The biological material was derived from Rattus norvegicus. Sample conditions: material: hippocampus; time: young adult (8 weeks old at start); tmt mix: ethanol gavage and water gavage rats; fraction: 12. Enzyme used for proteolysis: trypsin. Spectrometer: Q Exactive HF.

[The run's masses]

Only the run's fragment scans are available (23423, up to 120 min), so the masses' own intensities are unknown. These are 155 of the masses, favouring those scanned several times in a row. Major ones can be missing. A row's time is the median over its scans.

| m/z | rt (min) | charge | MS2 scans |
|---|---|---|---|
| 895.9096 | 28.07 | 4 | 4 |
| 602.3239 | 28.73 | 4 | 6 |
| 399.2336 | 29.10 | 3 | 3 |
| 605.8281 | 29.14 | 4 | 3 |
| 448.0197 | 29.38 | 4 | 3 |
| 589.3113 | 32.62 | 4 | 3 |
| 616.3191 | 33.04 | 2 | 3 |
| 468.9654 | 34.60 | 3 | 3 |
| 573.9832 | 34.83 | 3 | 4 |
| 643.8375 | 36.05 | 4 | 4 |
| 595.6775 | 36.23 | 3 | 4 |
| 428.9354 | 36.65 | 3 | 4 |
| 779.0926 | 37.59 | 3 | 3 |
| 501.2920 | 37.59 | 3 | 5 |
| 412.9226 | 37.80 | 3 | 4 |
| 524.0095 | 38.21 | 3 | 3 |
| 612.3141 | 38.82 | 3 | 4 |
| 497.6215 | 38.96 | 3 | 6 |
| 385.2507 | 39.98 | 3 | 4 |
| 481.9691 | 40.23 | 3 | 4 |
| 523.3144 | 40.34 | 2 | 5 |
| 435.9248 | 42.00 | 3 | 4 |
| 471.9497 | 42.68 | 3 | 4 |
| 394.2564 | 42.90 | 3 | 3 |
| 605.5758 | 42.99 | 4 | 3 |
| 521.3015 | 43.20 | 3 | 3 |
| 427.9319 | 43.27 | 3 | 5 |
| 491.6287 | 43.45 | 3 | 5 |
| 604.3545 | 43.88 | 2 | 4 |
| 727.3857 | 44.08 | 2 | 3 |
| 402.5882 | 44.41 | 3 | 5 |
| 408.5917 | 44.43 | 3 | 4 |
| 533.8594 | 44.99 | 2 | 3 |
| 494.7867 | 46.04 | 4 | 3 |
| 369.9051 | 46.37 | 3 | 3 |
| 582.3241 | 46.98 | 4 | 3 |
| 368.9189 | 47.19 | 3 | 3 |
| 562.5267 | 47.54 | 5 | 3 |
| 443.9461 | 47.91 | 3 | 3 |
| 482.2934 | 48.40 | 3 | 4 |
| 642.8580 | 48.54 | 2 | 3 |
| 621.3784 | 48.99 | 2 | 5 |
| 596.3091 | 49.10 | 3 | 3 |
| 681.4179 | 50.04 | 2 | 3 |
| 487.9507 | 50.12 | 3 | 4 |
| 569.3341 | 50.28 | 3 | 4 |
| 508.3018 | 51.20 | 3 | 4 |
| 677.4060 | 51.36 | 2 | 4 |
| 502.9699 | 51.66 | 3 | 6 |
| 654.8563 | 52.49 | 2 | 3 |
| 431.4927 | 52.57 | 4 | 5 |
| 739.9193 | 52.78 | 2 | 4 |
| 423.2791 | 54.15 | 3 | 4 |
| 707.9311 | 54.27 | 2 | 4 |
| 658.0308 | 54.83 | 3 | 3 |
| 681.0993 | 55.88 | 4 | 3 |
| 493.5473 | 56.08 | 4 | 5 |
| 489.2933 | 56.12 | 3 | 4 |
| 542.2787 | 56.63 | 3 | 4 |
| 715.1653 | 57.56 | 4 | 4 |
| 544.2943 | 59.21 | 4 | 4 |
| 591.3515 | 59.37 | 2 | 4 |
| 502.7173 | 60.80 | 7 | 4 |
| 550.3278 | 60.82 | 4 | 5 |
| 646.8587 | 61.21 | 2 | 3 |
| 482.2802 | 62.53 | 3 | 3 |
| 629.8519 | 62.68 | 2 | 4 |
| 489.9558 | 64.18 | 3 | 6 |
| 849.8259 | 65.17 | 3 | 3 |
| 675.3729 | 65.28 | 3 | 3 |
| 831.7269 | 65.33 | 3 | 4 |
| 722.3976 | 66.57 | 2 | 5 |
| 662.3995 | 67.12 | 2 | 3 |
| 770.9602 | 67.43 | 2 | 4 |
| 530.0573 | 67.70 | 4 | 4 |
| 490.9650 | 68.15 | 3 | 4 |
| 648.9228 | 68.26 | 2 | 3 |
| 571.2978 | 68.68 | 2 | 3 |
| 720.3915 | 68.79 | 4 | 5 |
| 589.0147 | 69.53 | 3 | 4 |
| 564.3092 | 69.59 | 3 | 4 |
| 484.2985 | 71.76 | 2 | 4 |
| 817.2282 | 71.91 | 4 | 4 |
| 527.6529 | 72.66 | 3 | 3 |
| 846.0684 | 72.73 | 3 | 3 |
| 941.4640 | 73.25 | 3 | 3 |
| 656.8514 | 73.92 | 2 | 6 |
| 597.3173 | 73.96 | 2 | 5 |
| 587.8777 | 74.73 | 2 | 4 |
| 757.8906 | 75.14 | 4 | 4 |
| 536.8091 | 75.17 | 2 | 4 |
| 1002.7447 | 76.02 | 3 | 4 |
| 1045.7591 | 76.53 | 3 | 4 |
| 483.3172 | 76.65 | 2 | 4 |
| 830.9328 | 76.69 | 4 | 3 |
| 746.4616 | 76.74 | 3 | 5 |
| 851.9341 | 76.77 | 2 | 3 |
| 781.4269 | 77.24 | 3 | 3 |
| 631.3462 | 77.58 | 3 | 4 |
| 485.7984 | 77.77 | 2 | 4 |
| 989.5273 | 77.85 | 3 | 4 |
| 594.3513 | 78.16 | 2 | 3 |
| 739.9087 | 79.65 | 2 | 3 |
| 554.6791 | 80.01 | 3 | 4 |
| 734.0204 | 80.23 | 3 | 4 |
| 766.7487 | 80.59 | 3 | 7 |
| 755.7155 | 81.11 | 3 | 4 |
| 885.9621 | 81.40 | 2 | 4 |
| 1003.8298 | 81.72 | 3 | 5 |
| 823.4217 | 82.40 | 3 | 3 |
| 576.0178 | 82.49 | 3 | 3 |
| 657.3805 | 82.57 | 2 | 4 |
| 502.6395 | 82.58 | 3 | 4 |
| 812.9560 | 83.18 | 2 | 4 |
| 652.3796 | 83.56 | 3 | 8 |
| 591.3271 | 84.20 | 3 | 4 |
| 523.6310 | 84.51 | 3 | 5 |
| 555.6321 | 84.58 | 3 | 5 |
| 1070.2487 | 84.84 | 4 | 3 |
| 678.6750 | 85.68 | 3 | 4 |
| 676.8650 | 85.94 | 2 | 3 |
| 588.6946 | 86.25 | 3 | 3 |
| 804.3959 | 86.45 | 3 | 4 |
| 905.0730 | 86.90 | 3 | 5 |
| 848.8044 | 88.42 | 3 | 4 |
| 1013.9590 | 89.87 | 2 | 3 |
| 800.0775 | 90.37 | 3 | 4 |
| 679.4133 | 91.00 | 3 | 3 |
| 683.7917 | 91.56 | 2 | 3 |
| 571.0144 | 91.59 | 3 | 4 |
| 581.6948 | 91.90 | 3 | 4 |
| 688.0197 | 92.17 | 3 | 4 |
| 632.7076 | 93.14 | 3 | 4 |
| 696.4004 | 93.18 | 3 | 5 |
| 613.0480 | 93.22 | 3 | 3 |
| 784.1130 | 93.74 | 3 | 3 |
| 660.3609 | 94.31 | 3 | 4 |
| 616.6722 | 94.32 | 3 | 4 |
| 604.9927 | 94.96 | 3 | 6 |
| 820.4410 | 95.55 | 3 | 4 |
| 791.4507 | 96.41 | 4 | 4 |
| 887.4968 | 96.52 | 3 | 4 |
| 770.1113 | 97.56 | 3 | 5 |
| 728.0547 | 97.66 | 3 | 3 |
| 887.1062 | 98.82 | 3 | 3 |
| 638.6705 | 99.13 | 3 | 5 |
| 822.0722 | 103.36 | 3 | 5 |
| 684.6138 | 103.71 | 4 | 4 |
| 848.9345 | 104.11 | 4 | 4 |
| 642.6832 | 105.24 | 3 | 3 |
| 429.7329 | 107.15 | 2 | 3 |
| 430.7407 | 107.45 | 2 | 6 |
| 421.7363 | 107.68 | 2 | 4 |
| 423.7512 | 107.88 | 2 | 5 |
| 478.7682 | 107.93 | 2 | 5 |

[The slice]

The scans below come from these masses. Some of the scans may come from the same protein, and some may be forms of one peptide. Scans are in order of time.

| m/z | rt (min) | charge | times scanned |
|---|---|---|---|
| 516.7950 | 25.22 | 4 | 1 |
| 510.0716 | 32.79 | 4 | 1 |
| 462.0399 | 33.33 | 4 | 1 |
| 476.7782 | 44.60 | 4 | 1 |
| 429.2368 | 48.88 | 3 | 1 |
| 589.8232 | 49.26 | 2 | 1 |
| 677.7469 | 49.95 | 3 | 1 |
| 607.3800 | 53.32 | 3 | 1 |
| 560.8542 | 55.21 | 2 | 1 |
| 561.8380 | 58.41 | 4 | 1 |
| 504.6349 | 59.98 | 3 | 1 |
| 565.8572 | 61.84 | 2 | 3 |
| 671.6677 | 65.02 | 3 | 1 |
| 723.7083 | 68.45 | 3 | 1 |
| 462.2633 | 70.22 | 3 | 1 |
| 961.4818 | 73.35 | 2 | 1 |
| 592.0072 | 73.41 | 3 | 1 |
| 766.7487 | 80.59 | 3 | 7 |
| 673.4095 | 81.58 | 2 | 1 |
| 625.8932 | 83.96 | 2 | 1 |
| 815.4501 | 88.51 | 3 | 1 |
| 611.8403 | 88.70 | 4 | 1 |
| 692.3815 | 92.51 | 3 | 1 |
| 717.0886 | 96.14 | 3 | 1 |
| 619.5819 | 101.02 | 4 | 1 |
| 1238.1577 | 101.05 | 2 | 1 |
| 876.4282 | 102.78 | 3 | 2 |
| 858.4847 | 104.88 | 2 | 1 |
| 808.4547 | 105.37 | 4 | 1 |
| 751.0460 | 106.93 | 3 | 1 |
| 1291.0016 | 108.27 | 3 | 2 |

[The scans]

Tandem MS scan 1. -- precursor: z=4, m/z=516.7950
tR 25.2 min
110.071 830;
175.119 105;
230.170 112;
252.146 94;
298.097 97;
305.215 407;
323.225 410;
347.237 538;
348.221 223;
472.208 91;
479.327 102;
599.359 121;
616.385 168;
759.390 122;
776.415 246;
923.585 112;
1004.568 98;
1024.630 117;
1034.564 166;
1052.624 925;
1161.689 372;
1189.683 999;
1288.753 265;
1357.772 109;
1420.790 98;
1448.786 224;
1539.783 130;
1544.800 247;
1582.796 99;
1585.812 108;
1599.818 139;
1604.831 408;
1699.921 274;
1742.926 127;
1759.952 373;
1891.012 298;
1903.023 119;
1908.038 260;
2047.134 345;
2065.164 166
Fragment matches: none made
Possible peptides: not identified

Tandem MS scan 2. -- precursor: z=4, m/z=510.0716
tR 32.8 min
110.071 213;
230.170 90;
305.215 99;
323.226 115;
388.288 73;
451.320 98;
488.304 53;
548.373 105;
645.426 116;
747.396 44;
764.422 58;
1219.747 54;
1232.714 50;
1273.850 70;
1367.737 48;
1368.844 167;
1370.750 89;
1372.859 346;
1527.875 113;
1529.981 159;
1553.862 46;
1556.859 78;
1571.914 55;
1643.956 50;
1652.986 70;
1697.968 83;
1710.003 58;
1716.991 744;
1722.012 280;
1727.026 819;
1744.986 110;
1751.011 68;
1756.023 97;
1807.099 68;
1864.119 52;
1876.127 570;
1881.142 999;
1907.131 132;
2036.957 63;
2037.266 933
Fragment matches: 451.320 is y1 +K[TMTpro], 548.373 is y2 +P, 645.426 is y3 +P, 1273.850 is y6 +PVK[TMTpro], 764.422 is b4, 747.396 is b4-NH3, 2037.266 is precursor, 305.215 is intact tag
Possible peptides:
* [TMTpro]-ESSRPVK[TMTpro]PPK[TMTpro] (prob. 90%)

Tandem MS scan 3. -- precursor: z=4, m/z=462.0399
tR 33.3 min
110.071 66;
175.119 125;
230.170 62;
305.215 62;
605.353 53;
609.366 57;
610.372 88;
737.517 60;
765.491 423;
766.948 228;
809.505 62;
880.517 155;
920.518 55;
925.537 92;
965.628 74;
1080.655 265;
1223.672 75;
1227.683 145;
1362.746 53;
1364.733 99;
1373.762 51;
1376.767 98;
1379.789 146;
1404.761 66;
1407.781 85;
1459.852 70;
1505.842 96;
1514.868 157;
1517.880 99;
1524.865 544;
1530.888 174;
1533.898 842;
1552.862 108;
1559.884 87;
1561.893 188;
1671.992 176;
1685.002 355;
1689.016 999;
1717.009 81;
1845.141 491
Fragment matches: 175.119 is y1 +R, 765.491 is y4 +ASK[TMTpro], 880.517 is y5 +D, 737.517 is b1 +[TMTpro]-K[TMTpro], 965.628 is b3 +LD, 1080.655 is b4 +D, 1845.141 is precursor, 305.215 is intact tag
Possible peptides:
* [TMTpro]-K[TMTpro]LDDASK[TMTpro]R (prob. 99%)

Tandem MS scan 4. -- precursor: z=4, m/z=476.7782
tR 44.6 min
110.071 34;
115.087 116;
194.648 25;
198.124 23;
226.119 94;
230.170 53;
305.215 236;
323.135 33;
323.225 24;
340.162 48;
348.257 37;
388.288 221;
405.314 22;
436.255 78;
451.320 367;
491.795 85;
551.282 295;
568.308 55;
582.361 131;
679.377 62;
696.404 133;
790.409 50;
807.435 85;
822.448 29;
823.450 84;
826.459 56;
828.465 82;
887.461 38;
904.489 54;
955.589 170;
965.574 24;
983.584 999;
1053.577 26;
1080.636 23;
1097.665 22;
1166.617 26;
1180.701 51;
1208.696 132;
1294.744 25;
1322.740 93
Fragment matches: 451.320 is y1 +K[TMTpro], 582.361 is y2 +M, 696.404 is y3 +N, 436.255 is b1 +[TMTpro]-M, 551.282 is b2 +D, 983.584 is b3 +K[TMTpro], 1080.636 is b4 +P, 1208.696 is b5 +Q, 1322.740 is b6 +N, 679.377 is y3-NH3, 807.435 is y4-NH3, 904.489 is y5-NH3, 965.574 is b3-H2O, 955.589 is a3, 1180.701 is a5, 1294.744 is a6, 198.124 is internal PQ-CO, 226.119 is internal PQ, 340.162 is internal PQN, 305.215 is intact tag
Possible peptides:
* [TMTpro]-MDK[TMTpro]PQNMK[TMTpro] (prob. 99%)

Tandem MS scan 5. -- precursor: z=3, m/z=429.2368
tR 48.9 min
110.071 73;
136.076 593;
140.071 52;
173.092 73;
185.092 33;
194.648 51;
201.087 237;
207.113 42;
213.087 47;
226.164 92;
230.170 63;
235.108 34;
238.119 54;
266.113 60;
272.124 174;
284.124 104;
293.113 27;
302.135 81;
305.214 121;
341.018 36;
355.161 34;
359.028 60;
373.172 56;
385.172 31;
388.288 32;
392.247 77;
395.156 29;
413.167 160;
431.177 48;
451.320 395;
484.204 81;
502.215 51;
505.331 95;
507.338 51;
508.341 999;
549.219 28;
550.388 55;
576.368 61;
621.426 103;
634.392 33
Fragment matches: 451.320 is y1 +K[TMTpro], 226.164 is y1^2, 508.341 is y2 +G, 621.426 is y3 +L, 302.135 is b3 +ETA, 431.177 is b4 +E, 502.215 is b5 +A, 213.087 is b2-H2O, 284.124 is b3-H2O, 413.167 is b4-H2O, 484.204 is b5-H2O, 173.092 is internal TA, 201.087 is internal AE, 207.113 is internal AY-CO, 235.108 is internal AY, 272.124 is internal AEA, 373.172 is internal TAEA, 136.076 is imm. Y, 305.214 is intact tag
Possible peptides:
* ETAEAYLGK[TMTpro] (prob. 99%)

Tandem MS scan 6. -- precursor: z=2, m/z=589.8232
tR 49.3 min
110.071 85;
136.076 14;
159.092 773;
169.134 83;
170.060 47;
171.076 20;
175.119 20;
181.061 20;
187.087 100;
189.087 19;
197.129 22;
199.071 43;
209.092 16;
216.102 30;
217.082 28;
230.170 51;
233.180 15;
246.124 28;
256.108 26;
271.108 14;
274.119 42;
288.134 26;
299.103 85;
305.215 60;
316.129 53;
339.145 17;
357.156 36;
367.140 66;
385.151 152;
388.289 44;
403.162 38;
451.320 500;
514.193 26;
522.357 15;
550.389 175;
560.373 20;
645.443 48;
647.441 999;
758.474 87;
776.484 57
Fragment matches: 451.320 is y1 +K[TMTpro], 550.389 is y2 +V, 647.441 is y3 +P, 776.484 is y4 +E, 217.082 is b2 +ES, 403.162 is b3 +W, 758.474 is y4-H2O, 199.071 is b2-H2O, 385.151 is b3-H2O, 514.193 is b4-H2O, 189.087 is a2, 169.134 is internal PV-CO, 197.129 is internal PV, 246.124 is internal SW-CO, 256.108 is internal SW-H2O, 274.119 is internal SW, 288.134 is internal WE-CO, 316.129 is internal WE, 159.092 is imm. W, 305.215 is intact tag
Possible peptides:
* ESWEPVK[TMTpro] (prob. 99%)

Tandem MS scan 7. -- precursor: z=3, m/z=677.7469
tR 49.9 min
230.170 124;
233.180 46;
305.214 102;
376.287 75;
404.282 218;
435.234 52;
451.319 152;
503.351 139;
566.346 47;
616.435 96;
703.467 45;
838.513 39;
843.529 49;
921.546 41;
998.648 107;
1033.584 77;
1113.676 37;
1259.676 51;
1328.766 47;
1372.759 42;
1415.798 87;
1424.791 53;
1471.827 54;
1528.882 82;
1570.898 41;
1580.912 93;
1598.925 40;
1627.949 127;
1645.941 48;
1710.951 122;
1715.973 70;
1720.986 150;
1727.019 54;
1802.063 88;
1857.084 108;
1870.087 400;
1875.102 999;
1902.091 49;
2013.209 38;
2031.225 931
Fragment matches: 451.319 is y1 +K[TMTpro], 566.346 is y2 +D, 998.648 is y3 +K[TMTpro], 1113.676 is y4 +D, 1328.766 is y6 +SQ, 1415.798 is y7 +S, 1528.882 is y8 +L, 1627.949 is y9 +V, 404.282 is b1 +[TMTpro]-V, 503.351 is b2 +V, 616.435 is b3 +L, 703.467 is b4 +S, 1033.584 is b7 +SQD, 1580.912 is b9 +K[TMTpro]D, 376.287 is a1, 2031.225 is precursor, 305.214 is intact tag
Possible peptides:
* [TMTpro]-VVLSSQDK[TMTpro]DK[TMTpro] (prob. 99%)

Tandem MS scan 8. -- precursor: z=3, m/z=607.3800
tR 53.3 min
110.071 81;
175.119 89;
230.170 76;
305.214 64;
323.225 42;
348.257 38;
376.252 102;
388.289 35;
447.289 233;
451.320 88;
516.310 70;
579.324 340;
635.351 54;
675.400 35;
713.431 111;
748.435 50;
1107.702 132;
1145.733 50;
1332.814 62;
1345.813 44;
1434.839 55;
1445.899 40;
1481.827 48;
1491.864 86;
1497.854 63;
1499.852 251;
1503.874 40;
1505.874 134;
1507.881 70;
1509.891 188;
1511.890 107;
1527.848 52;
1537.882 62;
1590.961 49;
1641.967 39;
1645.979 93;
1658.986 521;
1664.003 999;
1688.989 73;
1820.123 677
Fragment matches: 175.119 is y1 +R, 713.431 is y6, 1145.733 is y7 +K[TMTpro], 1345.813 is y9 +AE, 675.400 is b4, 1107.702 is b5 +K[TMTpro], 1332.814 is b7 +PQ, 1445.899 is b8 +L, 1820.123 is precursor, 305.214 is intact tag
Possible peptides:
* [TMTpro]-GLAEK[TMTpro]PQLVTR (prob. 85%)
* another sequence or form (prob. 15%)

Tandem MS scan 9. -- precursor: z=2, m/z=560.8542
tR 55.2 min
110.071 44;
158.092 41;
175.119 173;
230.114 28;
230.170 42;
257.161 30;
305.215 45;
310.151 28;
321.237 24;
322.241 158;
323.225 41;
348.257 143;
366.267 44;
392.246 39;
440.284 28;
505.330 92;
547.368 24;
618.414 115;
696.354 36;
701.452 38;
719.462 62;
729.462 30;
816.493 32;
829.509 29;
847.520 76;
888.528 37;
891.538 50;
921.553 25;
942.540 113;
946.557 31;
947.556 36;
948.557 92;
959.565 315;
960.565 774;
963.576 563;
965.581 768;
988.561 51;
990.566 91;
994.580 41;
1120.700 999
Fragment matches: 175.119 is y1 +R, 729.462 is y6, 392.246 is b1 +[TMTpro]-S, 505.330 is b2 +L, 618.414 is b3 +L, 719.462 is b4 +T, 847.520 is b5 +Q, 158.092 is y1-NH3, 257.161 is y2-NH3, 701.452 is b4-H2O, 829.509 is b5-H2O, 1120.700 is precursor, 305.215 is intact tag
Possible peptides:
* [TMTpro]-SLLTQVR (prob. 90%)

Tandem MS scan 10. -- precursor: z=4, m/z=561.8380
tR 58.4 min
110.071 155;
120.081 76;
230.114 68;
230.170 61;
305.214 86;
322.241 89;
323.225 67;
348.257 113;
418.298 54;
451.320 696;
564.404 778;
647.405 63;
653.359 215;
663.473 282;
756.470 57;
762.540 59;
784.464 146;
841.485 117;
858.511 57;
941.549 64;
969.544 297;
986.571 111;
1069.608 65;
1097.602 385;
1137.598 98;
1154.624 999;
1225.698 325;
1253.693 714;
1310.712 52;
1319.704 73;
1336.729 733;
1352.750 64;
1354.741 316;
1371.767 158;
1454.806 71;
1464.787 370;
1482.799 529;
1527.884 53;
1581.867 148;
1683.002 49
Fragment matches: 451.320 is y1 +K[TMTpro], 564.404 is y2 +L, 663.473 is y3 +V, 762.540 is y4 +V, 418.298 is b1 +[TMTpro]-I, 647.405 is b4 +ATG, 784.464 is b5 +H, 841.485 is b6 +G, 969.544 is b7 +Q, 1097.602 is b8 +Q, 1154.624 is b9 +G, 1253.693 is b10 +V, 1354.741 is b11 +T, 1482.799 is b12 +Q, 1581.867 is b13 +V, 1137.598 is b9-NH3, 1336.729 is b11-H2O, 1464.787 is b12-H2O, 756.470 is a5, 941.549 is a7, 1069.608 is a8, 1225.698 is a10, 1454.806 is a12, 230.114 is internal TQ, 110.071 is imm. H, 305.214 is intact tag
Possible peptides:
* [TMTpro]-IATGHGQQGVTQVVLK[TMTpro] (prob. 99%)

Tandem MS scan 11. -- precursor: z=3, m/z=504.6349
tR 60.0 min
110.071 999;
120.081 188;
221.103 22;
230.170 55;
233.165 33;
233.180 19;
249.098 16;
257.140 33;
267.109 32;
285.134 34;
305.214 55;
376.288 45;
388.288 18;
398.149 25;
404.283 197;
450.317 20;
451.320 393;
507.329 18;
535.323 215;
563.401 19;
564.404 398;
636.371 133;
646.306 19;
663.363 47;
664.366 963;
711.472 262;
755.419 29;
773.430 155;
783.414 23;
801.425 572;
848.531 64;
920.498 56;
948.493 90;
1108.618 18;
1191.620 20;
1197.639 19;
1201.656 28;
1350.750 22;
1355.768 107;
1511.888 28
Fragment matches: 451.320 is y1 +K[TMTpro], 564.404 is y2 +I, 711.472 is y3 +F, 848.531 is y4 +H, 1108.618 is y6 +ME, 404.283 is b1 +[TMTpro]-V, 535.323 is b2 +M, 664.366 is b3 +E, 801.425 is b4 +H, 948.493 is b5 +F, 783.414 is b4-H2O, 376.288 is a1, 507.329 is a2, 636.371 is a3, 773.430 is a4, 920.498 is a5, 1511.888 is precursor, 249.098 is internal EH-H2O, 257.140 is internal HF-CO, 267.109 is internal EH, 285.134 is internal HF, 398.149 is internal MEH, 110.071 is imm. H, 120.081 is imm. F, 305.214 is intact tag
Possible peptides:
* [TMTpro]-VMEHFIK[TMTpro] (prob. 99%)

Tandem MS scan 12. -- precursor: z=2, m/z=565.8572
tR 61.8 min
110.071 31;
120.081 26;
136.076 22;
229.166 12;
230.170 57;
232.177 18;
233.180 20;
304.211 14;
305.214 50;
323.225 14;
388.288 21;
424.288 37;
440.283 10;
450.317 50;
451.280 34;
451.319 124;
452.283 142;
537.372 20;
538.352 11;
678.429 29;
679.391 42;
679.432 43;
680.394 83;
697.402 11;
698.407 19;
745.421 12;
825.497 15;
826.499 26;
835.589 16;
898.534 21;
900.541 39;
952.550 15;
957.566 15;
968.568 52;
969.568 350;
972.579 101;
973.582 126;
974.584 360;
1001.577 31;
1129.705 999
Fragment matches: none made
Possible peptides: unknown

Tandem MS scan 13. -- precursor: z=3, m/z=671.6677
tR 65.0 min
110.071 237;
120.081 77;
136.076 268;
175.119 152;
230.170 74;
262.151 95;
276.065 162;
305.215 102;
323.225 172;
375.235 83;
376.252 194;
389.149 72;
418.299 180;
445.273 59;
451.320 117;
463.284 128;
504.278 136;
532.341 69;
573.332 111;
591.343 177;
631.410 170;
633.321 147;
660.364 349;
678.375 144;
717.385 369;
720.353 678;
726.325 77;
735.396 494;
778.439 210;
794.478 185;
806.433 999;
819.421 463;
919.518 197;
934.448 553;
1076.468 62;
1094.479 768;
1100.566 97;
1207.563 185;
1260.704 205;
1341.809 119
Fragment matches: 175.119 is y1 +R, 262.151 is y2 +S, 375.235 is y3 +L, 504.278 is y4 +E, 633.321 is y5 +E, 720.353 is y6 +S, 819.421 is y7 +V, 934.448 is y8 +D, 1094.479 is y9 +C[Carbamidomethyl], 1207.563 is y10 +L, 376.252 is b1 +[TMTpro]-A, 463.284 is b2 +S, 591.343 is b3 +Q, 678.375 is b4 +S, 735.396 is b5 +G, 806.433 is b6 +A, 919.518 is b7 +L, 1076.468 is y9-H2O, 445.273 is b2-H2O, 573.332 is b3-H2O, 660.364 is b4-H2O, 717.385 is b5-H2O, 778.439 is a6, 276.065 is internal C[Carbamidomethyl]D, 389.149 is internal LC[Carbamidomethyl]D, 305.215 is intact tag
Possible peptides:
* [TMTpro]-ASQSGALC[Carbamidomethyl]DVSEELSR (prob. 99%)

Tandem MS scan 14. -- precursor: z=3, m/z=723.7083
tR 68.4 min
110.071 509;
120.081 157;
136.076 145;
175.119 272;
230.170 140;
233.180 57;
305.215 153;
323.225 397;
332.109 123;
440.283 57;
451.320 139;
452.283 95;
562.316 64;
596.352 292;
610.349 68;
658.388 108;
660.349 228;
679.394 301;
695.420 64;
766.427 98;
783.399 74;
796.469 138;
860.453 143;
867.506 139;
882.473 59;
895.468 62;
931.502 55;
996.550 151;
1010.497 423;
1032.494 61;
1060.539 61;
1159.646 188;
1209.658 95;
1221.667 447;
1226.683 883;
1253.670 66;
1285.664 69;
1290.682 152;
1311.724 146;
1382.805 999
Fragment matches: 175.119 is y1 +R, 660.349 is y5, 931.502 is y8 +ATV, 1060.539 is y9 +E, 679.394 is b4, 766.427 is b5 +S, 895.468 is b6 +E, 1010.497 is b7 +D, 596.352 is y5-CH4SO, 695.420 is y6-CH4SO, 796.469 is y7-CH4SO, 867.506 is y8-CH4SO, 996.550 is y9-CH4SO, 562.316 is b3-H2O, 332.109 is internal SED, 305.215 is intact tag
Possible peptides:
* [TMTpro]-SSTVSEDVEATVPM[Oxidation]LQR (prob. 99%)

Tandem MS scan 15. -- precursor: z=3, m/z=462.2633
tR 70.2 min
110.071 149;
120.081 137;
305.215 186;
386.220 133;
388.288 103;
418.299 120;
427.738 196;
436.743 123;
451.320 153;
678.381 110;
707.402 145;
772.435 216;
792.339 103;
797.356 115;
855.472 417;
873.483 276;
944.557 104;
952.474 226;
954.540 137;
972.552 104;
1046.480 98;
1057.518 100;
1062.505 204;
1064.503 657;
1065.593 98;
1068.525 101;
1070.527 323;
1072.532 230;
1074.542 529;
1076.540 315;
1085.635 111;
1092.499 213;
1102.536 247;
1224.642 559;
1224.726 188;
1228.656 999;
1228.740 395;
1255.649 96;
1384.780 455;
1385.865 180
Fragment matches: none made
Possible peptides: no confident match

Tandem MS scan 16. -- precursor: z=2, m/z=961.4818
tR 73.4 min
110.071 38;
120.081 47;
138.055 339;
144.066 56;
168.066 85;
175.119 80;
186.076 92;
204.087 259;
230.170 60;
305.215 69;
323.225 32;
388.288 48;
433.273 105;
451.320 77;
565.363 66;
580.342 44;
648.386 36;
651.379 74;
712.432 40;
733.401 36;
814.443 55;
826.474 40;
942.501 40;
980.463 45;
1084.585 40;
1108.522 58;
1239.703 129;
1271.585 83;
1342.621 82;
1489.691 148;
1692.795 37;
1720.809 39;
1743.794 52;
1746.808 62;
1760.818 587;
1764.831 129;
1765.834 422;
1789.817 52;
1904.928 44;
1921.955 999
Fragment matches: 175.119 is y1 +R, 733.401 is y6, 980.463 is y8 +C[Carbamidomethyl]S, 1108.522 is y9 +Q, 1271.585 is y10 +Y, 1342.621 is y11 +A, 1489.691 is y12 +F, 433.273 is b1 +[TMTpro]-Q, 580.342 is b2 +F, 651.379 is b3 +A, 814.443 is b4 +Y, 942.501 is b5 +Q, 1921.955 is precursor, 120.081 is imm. F, 305.215 is intact tag
Possible peptides:
* [TMTpro]-QFAYQC[Carbamidomethyl]SWGLTTR (prob. 99%)

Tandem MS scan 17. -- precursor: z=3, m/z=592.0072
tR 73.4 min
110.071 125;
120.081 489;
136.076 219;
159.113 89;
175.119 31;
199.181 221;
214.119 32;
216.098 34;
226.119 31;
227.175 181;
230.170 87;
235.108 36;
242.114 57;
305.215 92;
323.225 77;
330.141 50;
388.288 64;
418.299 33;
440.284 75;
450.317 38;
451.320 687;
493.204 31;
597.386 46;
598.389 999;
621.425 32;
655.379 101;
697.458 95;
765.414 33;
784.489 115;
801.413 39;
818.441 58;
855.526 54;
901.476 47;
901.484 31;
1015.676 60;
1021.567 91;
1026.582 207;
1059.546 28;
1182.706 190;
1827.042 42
Fragment matches: 451.320 is y1 +K[TMTpro], 598.389 is y2 +F, 697.458 is y3 +V, 784.489 is y4 +S, 855.526 is y5 +A, 227.175 is b2 +IL, 440.284 is b4 +VN, 655.379 is b6 +SQ, 818.441 is b7 +Y, 765.414 is y11-H2O^2, 801.413 is b7-NH3, 901.476 is b8-H2O, 1059.546 is b10-H2O, 199.181 is a2, 214.119 is internal VN, 216.098 is internal SQ, 330.141 is internal NSQ, 493.204 is internal NSQY, 120.081 is imm. F, 136.076 is imm. Y, 305.215 is intact tag
Possible peptides:
* ILVNSQYTASVFK[TMTpro] (prob. 99%)

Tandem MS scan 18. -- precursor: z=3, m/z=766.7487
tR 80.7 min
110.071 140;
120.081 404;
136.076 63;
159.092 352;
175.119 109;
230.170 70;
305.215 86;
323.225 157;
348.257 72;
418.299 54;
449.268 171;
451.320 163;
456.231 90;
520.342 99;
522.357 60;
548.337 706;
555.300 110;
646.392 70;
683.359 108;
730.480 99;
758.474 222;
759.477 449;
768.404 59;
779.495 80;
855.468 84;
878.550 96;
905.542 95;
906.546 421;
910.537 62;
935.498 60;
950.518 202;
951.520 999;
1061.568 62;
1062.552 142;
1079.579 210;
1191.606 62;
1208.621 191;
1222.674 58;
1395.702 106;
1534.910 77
Fragment matches: 175.119 is y1 +R, 456.231 is y4 +GSH, 555.300 is y5 +V, 683.359 is y6 +Q, 950.518 is y9 +PGL, 449.268 is b2 +[TMTpro]-GS, 548.337 is b3 +V, 758.474 is b5 +PL, 905.542 is b6 +F, 520.342 is a3, 730.480 is a5, 110.071 is imm. H, 120.081 is imm. F, 159.092 is imm. W, 305.215 is intact tag
Possible peptides:
* [TMTpro]-GSVPLFWEQPGLQVGSHR (prob. 99%)

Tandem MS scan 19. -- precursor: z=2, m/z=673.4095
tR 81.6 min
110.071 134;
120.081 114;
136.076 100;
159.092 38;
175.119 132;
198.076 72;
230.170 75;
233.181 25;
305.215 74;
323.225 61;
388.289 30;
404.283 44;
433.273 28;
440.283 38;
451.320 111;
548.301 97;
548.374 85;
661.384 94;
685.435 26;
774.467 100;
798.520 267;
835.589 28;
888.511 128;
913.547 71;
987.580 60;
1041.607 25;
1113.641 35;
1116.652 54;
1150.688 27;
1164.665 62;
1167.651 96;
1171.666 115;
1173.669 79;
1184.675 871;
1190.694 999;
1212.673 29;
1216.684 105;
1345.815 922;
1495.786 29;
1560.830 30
Fragment matches: 175.119 is y1 +R, 685.435 is y6, 798.520 is y7 +L, 913.547 is y8 +D, 433.273 is b1 +[TMTpro]-Q, 548.301 is b2 +D, 661.384 is b3 +L, 774.467 is b4 +L, 888.511 is b5 +N, 987.580 is b6 +V, 1345.815 is precursor, 305.215 is intact tag
Possible peptides:
* [TMTpro]-QDLLNVLAR (prob. 99%)

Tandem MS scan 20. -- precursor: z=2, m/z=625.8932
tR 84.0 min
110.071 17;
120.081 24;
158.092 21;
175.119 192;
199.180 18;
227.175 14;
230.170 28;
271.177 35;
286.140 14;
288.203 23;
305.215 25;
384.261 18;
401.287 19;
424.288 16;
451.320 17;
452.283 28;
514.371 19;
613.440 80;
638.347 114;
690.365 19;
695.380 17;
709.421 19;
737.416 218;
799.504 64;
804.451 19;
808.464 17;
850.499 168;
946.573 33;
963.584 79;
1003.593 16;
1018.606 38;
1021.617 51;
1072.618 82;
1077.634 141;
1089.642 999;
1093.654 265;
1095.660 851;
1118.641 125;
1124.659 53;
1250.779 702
Fragment matches: 175.119 is y1 +R, 288.203 is y2 +I, 401.287 is y3 +L, 514.371 is y4 +I, 613.440 is y5 +V, 799.504 is y7 +GE, 452.283 is b1 +[TMTpro]-F, 638.347 is b3 +GE, 737.416 is b4 +V, 850.499 is b5 +I, 963.584 is b6 +L, 158.092 is y1-NH3, 271.177 is y2-NH3, 384.261 is y3-NH3, 424.288 is a1, 709.421 is a4, 1250.779 is precursor, 286.140 is internal GEV, 120.081 is imm. F, 305.215 is intact tag
Possible peptides:
* [TMTpro]-FGEVILIR (prob. 99%)

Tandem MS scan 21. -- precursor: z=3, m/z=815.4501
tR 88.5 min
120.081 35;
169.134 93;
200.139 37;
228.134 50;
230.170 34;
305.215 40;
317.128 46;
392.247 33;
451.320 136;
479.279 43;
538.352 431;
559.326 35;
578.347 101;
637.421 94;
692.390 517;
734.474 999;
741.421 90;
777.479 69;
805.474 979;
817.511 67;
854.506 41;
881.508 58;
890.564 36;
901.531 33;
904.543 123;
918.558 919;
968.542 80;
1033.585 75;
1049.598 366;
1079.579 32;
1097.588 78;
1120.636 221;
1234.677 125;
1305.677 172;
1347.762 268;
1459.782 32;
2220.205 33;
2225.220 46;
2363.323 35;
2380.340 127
Fragment matches: 451.320 is y1 +K[TMTpro], 538.352 is y2 +S, 637.421 is y3 +V, 734.474 is y4 +P, 881.508 is y5 +M[Oxidation], 968.542 is y6 +S, 1097.588 is y7 +E, 392.247 is b1 +[TMTpro]-S, 479.279 is b2 +S, 578.347 is b3 +V, 692.390 is b4 +N, 805.474 is b5 +L, 918.558 is b6 +L, 1049.598 is b7 +M, 1120.636 is b8 +A, 1234.677 is b9 +N, 1347.762 is b10 +L, 817.511 is y5-CH4SO, 904.543 is y6-CH4SO, 1033.585 is y7-CH4SO, 1079.579 is y7-H2O, 901.531 is b6-NH3, 1459.782 is b11-NH3, 777.479 is a5, 890.564 is a6, 200.139 is internal NL-CO, 228.134 is internal NL, 317.128 is internal MAN, 305.215 is intact tag
Possible peptides:
* [TMTpro]-SSVNLLMANLESM[Oxidation]PVSK[TMTpro] (prob. 99%)

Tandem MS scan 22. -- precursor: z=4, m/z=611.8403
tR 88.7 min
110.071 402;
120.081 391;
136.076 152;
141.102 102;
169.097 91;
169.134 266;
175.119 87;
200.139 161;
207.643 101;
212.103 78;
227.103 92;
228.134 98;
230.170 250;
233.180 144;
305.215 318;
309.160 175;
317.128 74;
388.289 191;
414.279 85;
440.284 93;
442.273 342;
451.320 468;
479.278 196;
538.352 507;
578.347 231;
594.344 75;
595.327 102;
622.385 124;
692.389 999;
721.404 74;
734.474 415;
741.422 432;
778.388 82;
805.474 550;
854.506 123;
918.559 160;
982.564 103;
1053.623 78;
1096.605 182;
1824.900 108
The same neutral mass as scan 21, in a different charge state and at about the same time. A modification may sit on another residue here, which would move the fragments between the two sites. Shared peaks include scan 21's b2, b3, b4, b5, b6, y1, y2 and y4.
Fragment matches: 451.320 is y1 +K[TMTpro], 538.352 is y2 +S, 734.474 is y4 +PV, 479.278 is b2 +[TMTpro]-SS, 578.347 is b3 +V, 692.389 is b4 +N, 805.474 is b5 +L, 918.559 is b6 +L, 200.139 is internal NL-CO, 228.134 is internal NL, 440.284 is internal VNLL, 305.215 is intact tag
Possible peptides:
* [TMTpro]-SSVNLLM[Oxidation]ANLESMPVSK[TMTpro] (prob. 50%)
* [TMTpro]-SSVNLLMANLESM[Oxidation]PVSK[TMTpro] (prob. 50%)
The doubt is over which residue is modified.

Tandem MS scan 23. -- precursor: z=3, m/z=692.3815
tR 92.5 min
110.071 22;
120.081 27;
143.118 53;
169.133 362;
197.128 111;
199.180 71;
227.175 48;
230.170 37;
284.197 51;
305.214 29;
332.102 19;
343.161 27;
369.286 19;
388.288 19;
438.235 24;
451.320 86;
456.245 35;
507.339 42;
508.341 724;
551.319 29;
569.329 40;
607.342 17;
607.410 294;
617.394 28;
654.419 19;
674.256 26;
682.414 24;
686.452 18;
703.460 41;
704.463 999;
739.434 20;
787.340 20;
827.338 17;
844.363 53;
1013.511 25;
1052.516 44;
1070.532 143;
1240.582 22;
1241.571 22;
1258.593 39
Fragment matches: 451.320 is y1 +K[TMTpro], 508.341 is y2 +G, 607.410 is y3 +V, 704.463 is y4 +P, 227.175 is b2 +IL, 284.197 is b3 +G, 569.329 is b6 +LGD, 682.414 is b7 +L, 739.434 is b8 +G, 1013.511 is b10 +C[Carbamidomethyl]N, 1070.532 is b11 +G, 1258.593 is b13 +MG, 686.452 is y4-H2O, 551.319 is b6-H2O, 1052.516 is b11-H2O, 1240.582 is b13-H2O, 1241.571 is b13-NH3, 199.180 is a2, 654.419 is a7, 169.133 is internal PV-CO, 197.128 is internal PV, 332.102 is internal GC[Carbamidomethyl]N, 343.161 is internal GLGD, 305.214 is intact tag
Possible peptides:
* ILGLGDLGC[Carbamidomethyl]NGMGIPVGK[TMTpro] (prob. 99%)

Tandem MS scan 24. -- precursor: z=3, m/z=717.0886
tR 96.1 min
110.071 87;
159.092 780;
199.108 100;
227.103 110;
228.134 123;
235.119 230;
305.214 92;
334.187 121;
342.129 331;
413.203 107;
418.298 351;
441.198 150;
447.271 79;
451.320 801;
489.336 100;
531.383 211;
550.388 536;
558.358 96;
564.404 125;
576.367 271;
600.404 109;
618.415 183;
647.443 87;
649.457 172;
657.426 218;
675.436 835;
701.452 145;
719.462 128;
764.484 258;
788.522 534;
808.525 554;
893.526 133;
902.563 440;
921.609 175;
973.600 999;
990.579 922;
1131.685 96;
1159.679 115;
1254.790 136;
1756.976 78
Fragment matches: 451.320 is y1 +K[TMTpro], 550.388 is y2 +V, 649.457 is y3 +V, 764.484 is y4 +D, 893.526 is y5 +E, 447.271 is y5^2, 990.579 is y6 +P, 418.298 is b1 +[TMTpro]-I, 489.336 is b2 +A, 576.367 is b3 +S, 675.436 is b4 +V, 788.522 is b5 +L, 902.563 is b6 +N, 973.600 is b7 +A, 1159.679 is b8 +W, 558.358 is b3-H2O, 657.426 is b4-H2O, 647.443 is a4, 1131.685 is a8, 199.108 is internal PE-CO, 227.103 is internal PE, 228.134 is internal LN, 342.129 is internal PED, 441.198 is internal PEDV, 159.092 is imm. W, 305.214 is intact tag
Possible peptides:
* [TMTpro]-IASVLNAWPEDVVK[TMTpro] (prob. 99%)

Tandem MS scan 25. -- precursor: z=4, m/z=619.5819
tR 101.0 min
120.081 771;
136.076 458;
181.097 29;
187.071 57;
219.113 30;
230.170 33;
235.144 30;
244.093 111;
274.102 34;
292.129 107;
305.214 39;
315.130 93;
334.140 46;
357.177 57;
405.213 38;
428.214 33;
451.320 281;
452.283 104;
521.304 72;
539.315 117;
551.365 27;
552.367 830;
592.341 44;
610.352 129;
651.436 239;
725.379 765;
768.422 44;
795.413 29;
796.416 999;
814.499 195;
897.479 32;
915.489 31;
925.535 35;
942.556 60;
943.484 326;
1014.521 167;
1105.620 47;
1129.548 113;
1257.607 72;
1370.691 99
Fragment matches: 451.320 is y1 +K[TMTpro], 552.367 is y2 +T, 651.436 is y3 +V, 814.499 is y4 +Y, 942.556 is y5 +Q, 1105.620 is y6 +Y, 452.283 is b1 +[TMTpro]-F, 539.315 is b2 +S, 610.352 is b3 +A, 725.379 is b4 +D, 796.416 is b5 +A, 943.484 is b6 +F, 1014.521 is b7 +A, 1129.548 is b8 +D, 1257.607 is b9 +Q, 1370.691 is b10 +L, 925.535 is y5-NH3, 521.304 is b2-H2O, 592.341 is b3-H2O, 768.422 is a5, 915.489 is a6, 187.071 is internal AD, 219.113 is internal AF, 244.093 is internal DQ, 274.102 is internal SAD, 292.129 is internal YQ, 315.130 is internal ADQ, 334.140 is internal DAF, 357.177 is internal DQL, 405.213 is internal QLY, 428.214 is internal ADQL, 120.081 is imm. F, 136.076 is imm. Y, 305.214 is intact tag
Possible peptides:
* [TMTpro]-FSADAFADQLYQYVTK[TMTpro] (prob. 99%)

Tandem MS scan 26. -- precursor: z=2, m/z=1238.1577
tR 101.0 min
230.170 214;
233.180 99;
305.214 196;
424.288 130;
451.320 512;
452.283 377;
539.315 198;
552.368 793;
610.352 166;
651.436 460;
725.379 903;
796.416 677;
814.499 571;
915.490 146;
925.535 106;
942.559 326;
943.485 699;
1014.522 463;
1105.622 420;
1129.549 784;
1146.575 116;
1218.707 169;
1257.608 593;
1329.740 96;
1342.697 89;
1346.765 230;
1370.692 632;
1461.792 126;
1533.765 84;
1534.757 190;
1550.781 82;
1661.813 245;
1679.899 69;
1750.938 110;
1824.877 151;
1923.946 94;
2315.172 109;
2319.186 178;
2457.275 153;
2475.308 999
The same neutral mass as scan 25, at another charge and at about the same time. The peaks in common include that scan's b9, b10, y1, y2, y3, y4, y5 and y6.
Fragment matches: 451.320 is y1 +K[TMTpro], 552.368 is y2 +T, 651.436 is y3 +V, 814.499 is y4 +Y, 942.559 is y5 +Q, 1105.622 is y6 +Y, 1218.707 is y7 +L, 1346.765 is y8 +Q, 1461.792 is y9 +D, 1679.899 is y11 +FA, 1750.938 is y12 +A, 452.283 is b1 +[TMTpro]-F, 539.315 is b2 +S, 610.352 is b3 +A, 725.379 is b4 +D, 796.416 is b5 +A, 943.485 is b6 +F, 1014.522 is b7 +A, 1129.549 is b8 +D, 1257.608 is b9 +Q, 1370.692 is b10 +L, 1533.765 is b11 +Y, 1661.813 is b12 +Q, 1824.877 is b13 +Y, 1923.946 is b14 +V, 925.535 is y5-NH3, 1329.740 is y8-NH3, 424.288 is a1, 915.490 is a6, 1342.697 is a10, 2475.308 is precursor, 305.214 is intact tag
Possible peptides:
* [TMTpro]-FSADAFADQLYQYVTK[TMTpro] (prob. 99%)

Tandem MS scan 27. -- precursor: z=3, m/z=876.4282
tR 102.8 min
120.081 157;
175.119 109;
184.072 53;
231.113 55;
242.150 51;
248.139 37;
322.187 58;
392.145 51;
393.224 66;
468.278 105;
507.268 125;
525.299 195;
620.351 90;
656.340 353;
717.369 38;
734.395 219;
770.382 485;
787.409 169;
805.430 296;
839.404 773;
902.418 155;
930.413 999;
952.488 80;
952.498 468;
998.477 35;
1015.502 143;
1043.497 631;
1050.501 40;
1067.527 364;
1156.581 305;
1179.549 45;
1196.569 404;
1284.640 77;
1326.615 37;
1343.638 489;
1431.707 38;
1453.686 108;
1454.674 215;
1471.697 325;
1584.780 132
Fragment matches: 175.119 is y1 +R, 322.187 is y2 +F, 393.224 is y3 +A, 507.268 is y4 +N, 620.351 is y5 +L, 734.395 is y6 +N, 805.430 is y7 +A, 952.498 is y8 +F, 1067.527 is y9 +D, 1196.569 is y10 +E, 1343.638 is y11 +F, 1471.697 is y12 +Q, 1584.780 is y13 +I, 468.278 is b1 +[TMTpro]-Y, 525.299 is b2 +G, 656.340 is b3 +M, 770.382 is b4 +N, 930.413 is b5 +C[Carbamidomethyl], 1043.497 is b6 +L, 1156.581 is b7 +I, 1284.640 is b8 +Q, 1431.707 is b9 +F, 717.369 is y6-NH3, 1050.501 is y9-NH3, 1179.549 is y10-NH3, 1326.615 is y11-NH3, 1453.686 is y12-H2O, 1454.674 is y12-NH3, 902.418 is a5, 1015.502 is a6, 242.150 is internal IQ, 392.145 is internal FED, 120.081 is imm. F
Possible peptides:
* [TMTpro]-YGMNC[Carbamidomethyl]LIQFEDFANLNAFR (prob. 99%)

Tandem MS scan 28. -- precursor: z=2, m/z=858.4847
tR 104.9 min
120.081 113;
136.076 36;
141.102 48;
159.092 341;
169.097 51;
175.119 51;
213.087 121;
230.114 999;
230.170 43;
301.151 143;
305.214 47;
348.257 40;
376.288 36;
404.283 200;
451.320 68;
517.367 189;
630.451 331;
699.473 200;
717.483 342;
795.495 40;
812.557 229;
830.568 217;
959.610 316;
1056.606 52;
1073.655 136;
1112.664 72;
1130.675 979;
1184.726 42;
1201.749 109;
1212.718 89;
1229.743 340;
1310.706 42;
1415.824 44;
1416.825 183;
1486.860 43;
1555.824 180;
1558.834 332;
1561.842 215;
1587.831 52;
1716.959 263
Fragment matches: 175.119 is y1 +R, 1310.706 is y9, 795.495 is b4, 1056.606 is b6 +FN, 120.081 is imm. F, 136.076 is imm. Y, 159.092 is imm. W, 305.214 is intact tag
Possible peptides:
* [TMTpro]-TLYLFNWIWR (prob. 90%)

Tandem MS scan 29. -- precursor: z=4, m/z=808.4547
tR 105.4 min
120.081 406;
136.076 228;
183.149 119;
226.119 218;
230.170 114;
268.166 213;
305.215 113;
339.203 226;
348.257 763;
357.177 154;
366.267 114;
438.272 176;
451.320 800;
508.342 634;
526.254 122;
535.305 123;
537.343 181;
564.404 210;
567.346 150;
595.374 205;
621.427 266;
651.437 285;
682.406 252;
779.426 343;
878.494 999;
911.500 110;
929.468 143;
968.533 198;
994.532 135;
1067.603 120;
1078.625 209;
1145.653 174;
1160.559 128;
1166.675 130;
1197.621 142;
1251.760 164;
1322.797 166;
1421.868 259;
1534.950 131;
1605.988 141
Fragment matches: 451.320 is y1 +K[TMTpro], 508.342 is y2 +G, 621.427 is y3 +I, 567.346 is b2 +[TMTpro]-YV, 911.500 is b5 +W[Oxidation]AA, 1197.621 is b9, 994.532 is b6-H2O, 526.254 is internal PAEID, 120.081 is imm. F, 136.076 is imm. Y, 305.215 is intact tag
Possible peptides:
* [TMTpro]-YVW[Oxidation]AATAGGVFQSITPAEIDVIIGK[TMTpro] (prob. 40%)
* another sequence or form (prob. 60%)

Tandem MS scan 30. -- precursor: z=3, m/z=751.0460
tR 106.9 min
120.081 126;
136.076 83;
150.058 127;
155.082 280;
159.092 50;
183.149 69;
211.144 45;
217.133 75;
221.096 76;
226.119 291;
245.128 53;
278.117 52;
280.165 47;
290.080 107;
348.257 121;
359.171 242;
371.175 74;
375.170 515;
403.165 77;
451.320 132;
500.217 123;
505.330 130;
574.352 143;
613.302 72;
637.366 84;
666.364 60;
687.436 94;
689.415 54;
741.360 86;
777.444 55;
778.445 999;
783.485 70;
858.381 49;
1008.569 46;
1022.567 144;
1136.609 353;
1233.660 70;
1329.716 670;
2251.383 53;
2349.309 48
Fragment matches: 150.058 is y1 +M, 221.096 is y2 +A, 278.117 is y3 +G, 375.170 is y4 +P, 505.330 is b2 +[TMTpro]-SL, 778.445 is b4 +C[Carbamidomethyl]I, 1022.567 is b6 +PF, 1136.609 is b7 +N, 1233.660 is b8 +P, 1329.716 is b9-NH3, 637.366 is a3, 155.082 is internal PG, 183.149 is internal IP-CO, 211.144 is internal IP, 217.133 is internal PF-CO, 226.119 is internal QP, 245.128 is internal PF, 290.080 is internal C[Carbamidomethyl]E, 359.171 is internal PFN, 371.175 is internal C[Carbamidomethyl]IP, 403.165 is internal LC[Carbamidomethyl]E, 500.217 is internal PLC[Carbamidomethyl]E, 613.302 is internal PLC[Carbamidomethyl]EL, 741.360 is internal PLC[Carbamidomethyl]ELQ, 120.081 is imm. F
Possible peptides:
* [TMTpro]-SLC[Carbamidomethyl]IPFNPLC[Carbamidomethyl]ELQPGAM (prob. 99%)

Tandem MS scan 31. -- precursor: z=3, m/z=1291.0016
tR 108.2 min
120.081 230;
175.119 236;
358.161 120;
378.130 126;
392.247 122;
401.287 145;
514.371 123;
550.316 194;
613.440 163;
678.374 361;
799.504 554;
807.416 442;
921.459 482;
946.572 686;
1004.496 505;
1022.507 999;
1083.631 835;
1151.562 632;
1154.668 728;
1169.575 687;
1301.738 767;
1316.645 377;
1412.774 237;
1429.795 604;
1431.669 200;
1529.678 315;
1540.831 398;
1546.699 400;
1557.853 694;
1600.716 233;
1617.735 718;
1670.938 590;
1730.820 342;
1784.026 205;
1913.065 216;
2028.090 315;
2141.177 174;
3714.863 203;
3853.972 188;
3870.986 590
Relative to scan 20, this peptide measures about 2620.21 Da heavier. Shared peaks include scan 20's y1, y3, y4, y5 and y7.
Fragment matches: 175.119 is y1 +R, 401.287 is y3 +LI, 514.371 is y4 +I, 613.440 is y5 +V, 799.504 is y7 +GE, 946.572 is y8 +F, 1083.631 is y9 +H, 1154.668 is y10 +A, 1301.738 is y11 +F, 1429.795 is y12 +Q, 1557.853 is y13 +Q, 1670.938 is y14 +L, 1784.026 is y15 +L, 1913.065 is y16 +E, 2028.090 is y17 +D, 2141.177 is y18 +I, 392.247 is b1 +[TMTpro]-S, 550.316 is b3 +SA, 678.374 is b4 +Q, 807.416 is b5 +E, 921.459 is b6 +N, 1022.507 is b7 +T, 1169.575 is b8 +F, 1316.645 is b9 +F, 1431.669 is b10 +D, 1546.699 is b11 +D, 1617.735 is b12 +A, 1730.820 is b13 +L, 1412.774 is y12-NH3, 1540.831 is y13-NH3, 1004.496 is b7-H2O, 1151.562 is b8-H2O, 1529.678 is b11-NH3, 1600.716 is b12-NH3, 3870.986 is precursor, 358.161 is internal IDE, 378.130 is internal FDD, 120.081 is imm. F
Possible peptides:
* [TMTpro]-SSAQENTFFDDALIDELLQQFAHFGEVILIR (prob. 99%)

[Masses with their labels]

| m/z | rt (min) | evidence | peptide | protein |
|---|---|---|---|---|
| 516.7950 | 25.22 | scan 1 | unknown | - |
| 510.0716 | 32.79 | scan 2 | [TMTpro]-ESSRPVK[TMTpro]PPK[TMTpro] | Brd4 |
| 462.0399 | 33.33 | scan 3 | [TMTpro]-K[TMTpro]LDDASK[TMTpro]R | Sec31a |
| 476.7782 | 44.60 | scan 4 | [TMTpro]-MDK[TMTpro]PQNMK[TMTpro] | Cadps |
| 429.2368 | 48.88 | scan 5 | ETAEAYLGK[TMTpro] | Hspa5 |
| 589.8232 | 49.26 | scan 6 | ESWEPVK[TMTpro] | a variant or close relative of Cadps |
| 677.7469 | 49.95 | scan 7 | [TMTpro]-VVLSSQDK[TMTpro]DK[TMTpro] | Nomo1 |
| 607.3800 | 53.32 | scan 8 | [TMTpro]-GLAEK[TMTpro]PQLVTR | Synj1 |
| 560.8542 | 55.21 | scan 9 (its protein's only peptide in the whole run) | [TMTpro]-SLLTQVR | Ado (rests on one peptide) |
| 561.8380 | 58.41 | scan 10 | [TMTpro]-IATGHGQQGVTQVVLK[TMTpro] | Hcfc1 |
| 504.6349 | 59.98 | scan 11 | [TMTpro]-VMEHFIK[TMTpro] | Hspa5 |
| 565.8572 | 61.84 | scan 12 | unknown | - |
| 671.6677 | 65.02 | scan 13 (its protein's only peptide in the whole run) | [TMTpro]-ASQSGALC[Carbamidomethyl]DVSEELSR | Txlna (rests on one peptide) |
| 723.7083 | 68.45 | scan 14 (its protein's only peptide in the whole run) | [TMTpro]-SSTVSEDVEATVPM[Oxidation]LQR | Lrrc8a (rests on one peptide) |
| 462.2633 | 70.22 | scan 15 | unknown | - |
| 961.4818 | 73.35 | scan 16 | [TMTpro]-QFAYQC[Carbamidomethyl]SWGLTTR | Eprs1 |
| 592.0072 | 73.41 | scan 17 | ILVNSQYTASVFK[TMTpro] | Alg2 |
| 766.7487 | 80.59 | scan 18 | [TMTpro]-GSVPLFWEQPGLQVGSHR | Synj1 |
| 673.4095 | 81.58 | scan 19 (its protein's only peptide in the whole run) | [TMTpro]-QDLLNVLAR | Ccdc47 (rests on one peptide) |
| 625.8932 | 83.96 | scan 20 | [TMTpro]-FGEVILIR | Synj1 |
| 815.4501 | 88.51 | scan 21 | [TMTpro]-SSVNLLMANLESM[Oxidation]PVSK[TMTpro] | Cadps |
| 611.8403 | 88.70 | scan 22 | [TMTpro]-SSVNLLM[Oxidation]ANLESMPVSK[TMTpro] (site uncertain) | Cadps |
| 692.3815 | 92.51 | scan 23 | ILGLGDLGC[Carbamidomethyl]NGMGIPVGK[TMTpro] | Me1 |
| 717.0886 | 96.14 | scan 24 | [TMTpro]-IASVLNAWPEDVVK[TMTpro] | Me1 |
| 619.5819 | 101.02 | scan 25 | [TMTpro]-FSADAFADQLYQYVTK[TMTpro] | Alg2 |
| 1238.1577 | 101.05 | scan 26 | [TMTpro]-FSADAFADQLYQYVTK[TMTpro] | Alg2 |
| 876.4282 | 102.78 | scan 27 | [TMTpro]-YGMNC[Carbamidomethyl]LIQFEDFANLNAFR | Me1 |
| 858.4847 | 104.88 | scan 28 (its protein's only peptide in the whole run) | [TMTpro]-TLYLFNWIWR | Kdelr1 (rests on one peptide) |
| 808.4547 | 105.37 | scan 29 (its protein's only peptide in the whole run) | [TMTpro]-YVW[Oxidation]AATAGGVFQSITPAEIDVIIGK[TMTpro] (only a guess) | Pfn2, if the peptide is right (rests on one peptide) |
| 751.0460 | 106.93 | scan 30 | [TMTpro]-SLC[Carbamidomethyl]IPFNPLC[Carbamidomethyl]ELQPGAM | Eprs1 |
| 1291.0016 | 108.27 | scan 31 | [TMTpro]-SSAQENTFFDDALIDELLQQFAHFGEVILIR | Synj1 |

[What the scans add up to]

- Scans 4, 6, 21 and 22: 3 peptides of Calcium-dependent secretion activator 1 (Cadps, Q62717) or of its close relatives.
- Scans 5 and 11: 2 peptides of Endoplasmic reticulum chaperone BiP (Hspa5, P06761). These scans cover residues 155-163 and 262-268 of its 654 residues.
- Scans 8, 18, 20 and 31: 4 peptides of Synaptojanin-1 (Synj1, Q62910). These scans cover residues 251-268, 410-420 and 902-932 of its 1574 residues.
- Scans 16 and 30: 2 peptides of Bifunctional glutamate/proline--tRNA ligase (Eprs1, A0A8I6GJ92). These scans cover residues 1273-1285 and 1485-1501 of its 1519 residues.
- Scans 17, 25 and 26: 2 peptides of Alpha-1,3/1,6-mannosyltransferase ALG2 (Alg2, A6KJG8). These scans cover residues 173-185 and 398-413 of its 415 residues.
- Scans 23, 24 and 27: 3 peptides of NADP-dependent malic enzyme (Me1, P13697). These scans cover residues 133-146, 156-173 and 236-254 of its 572 residues.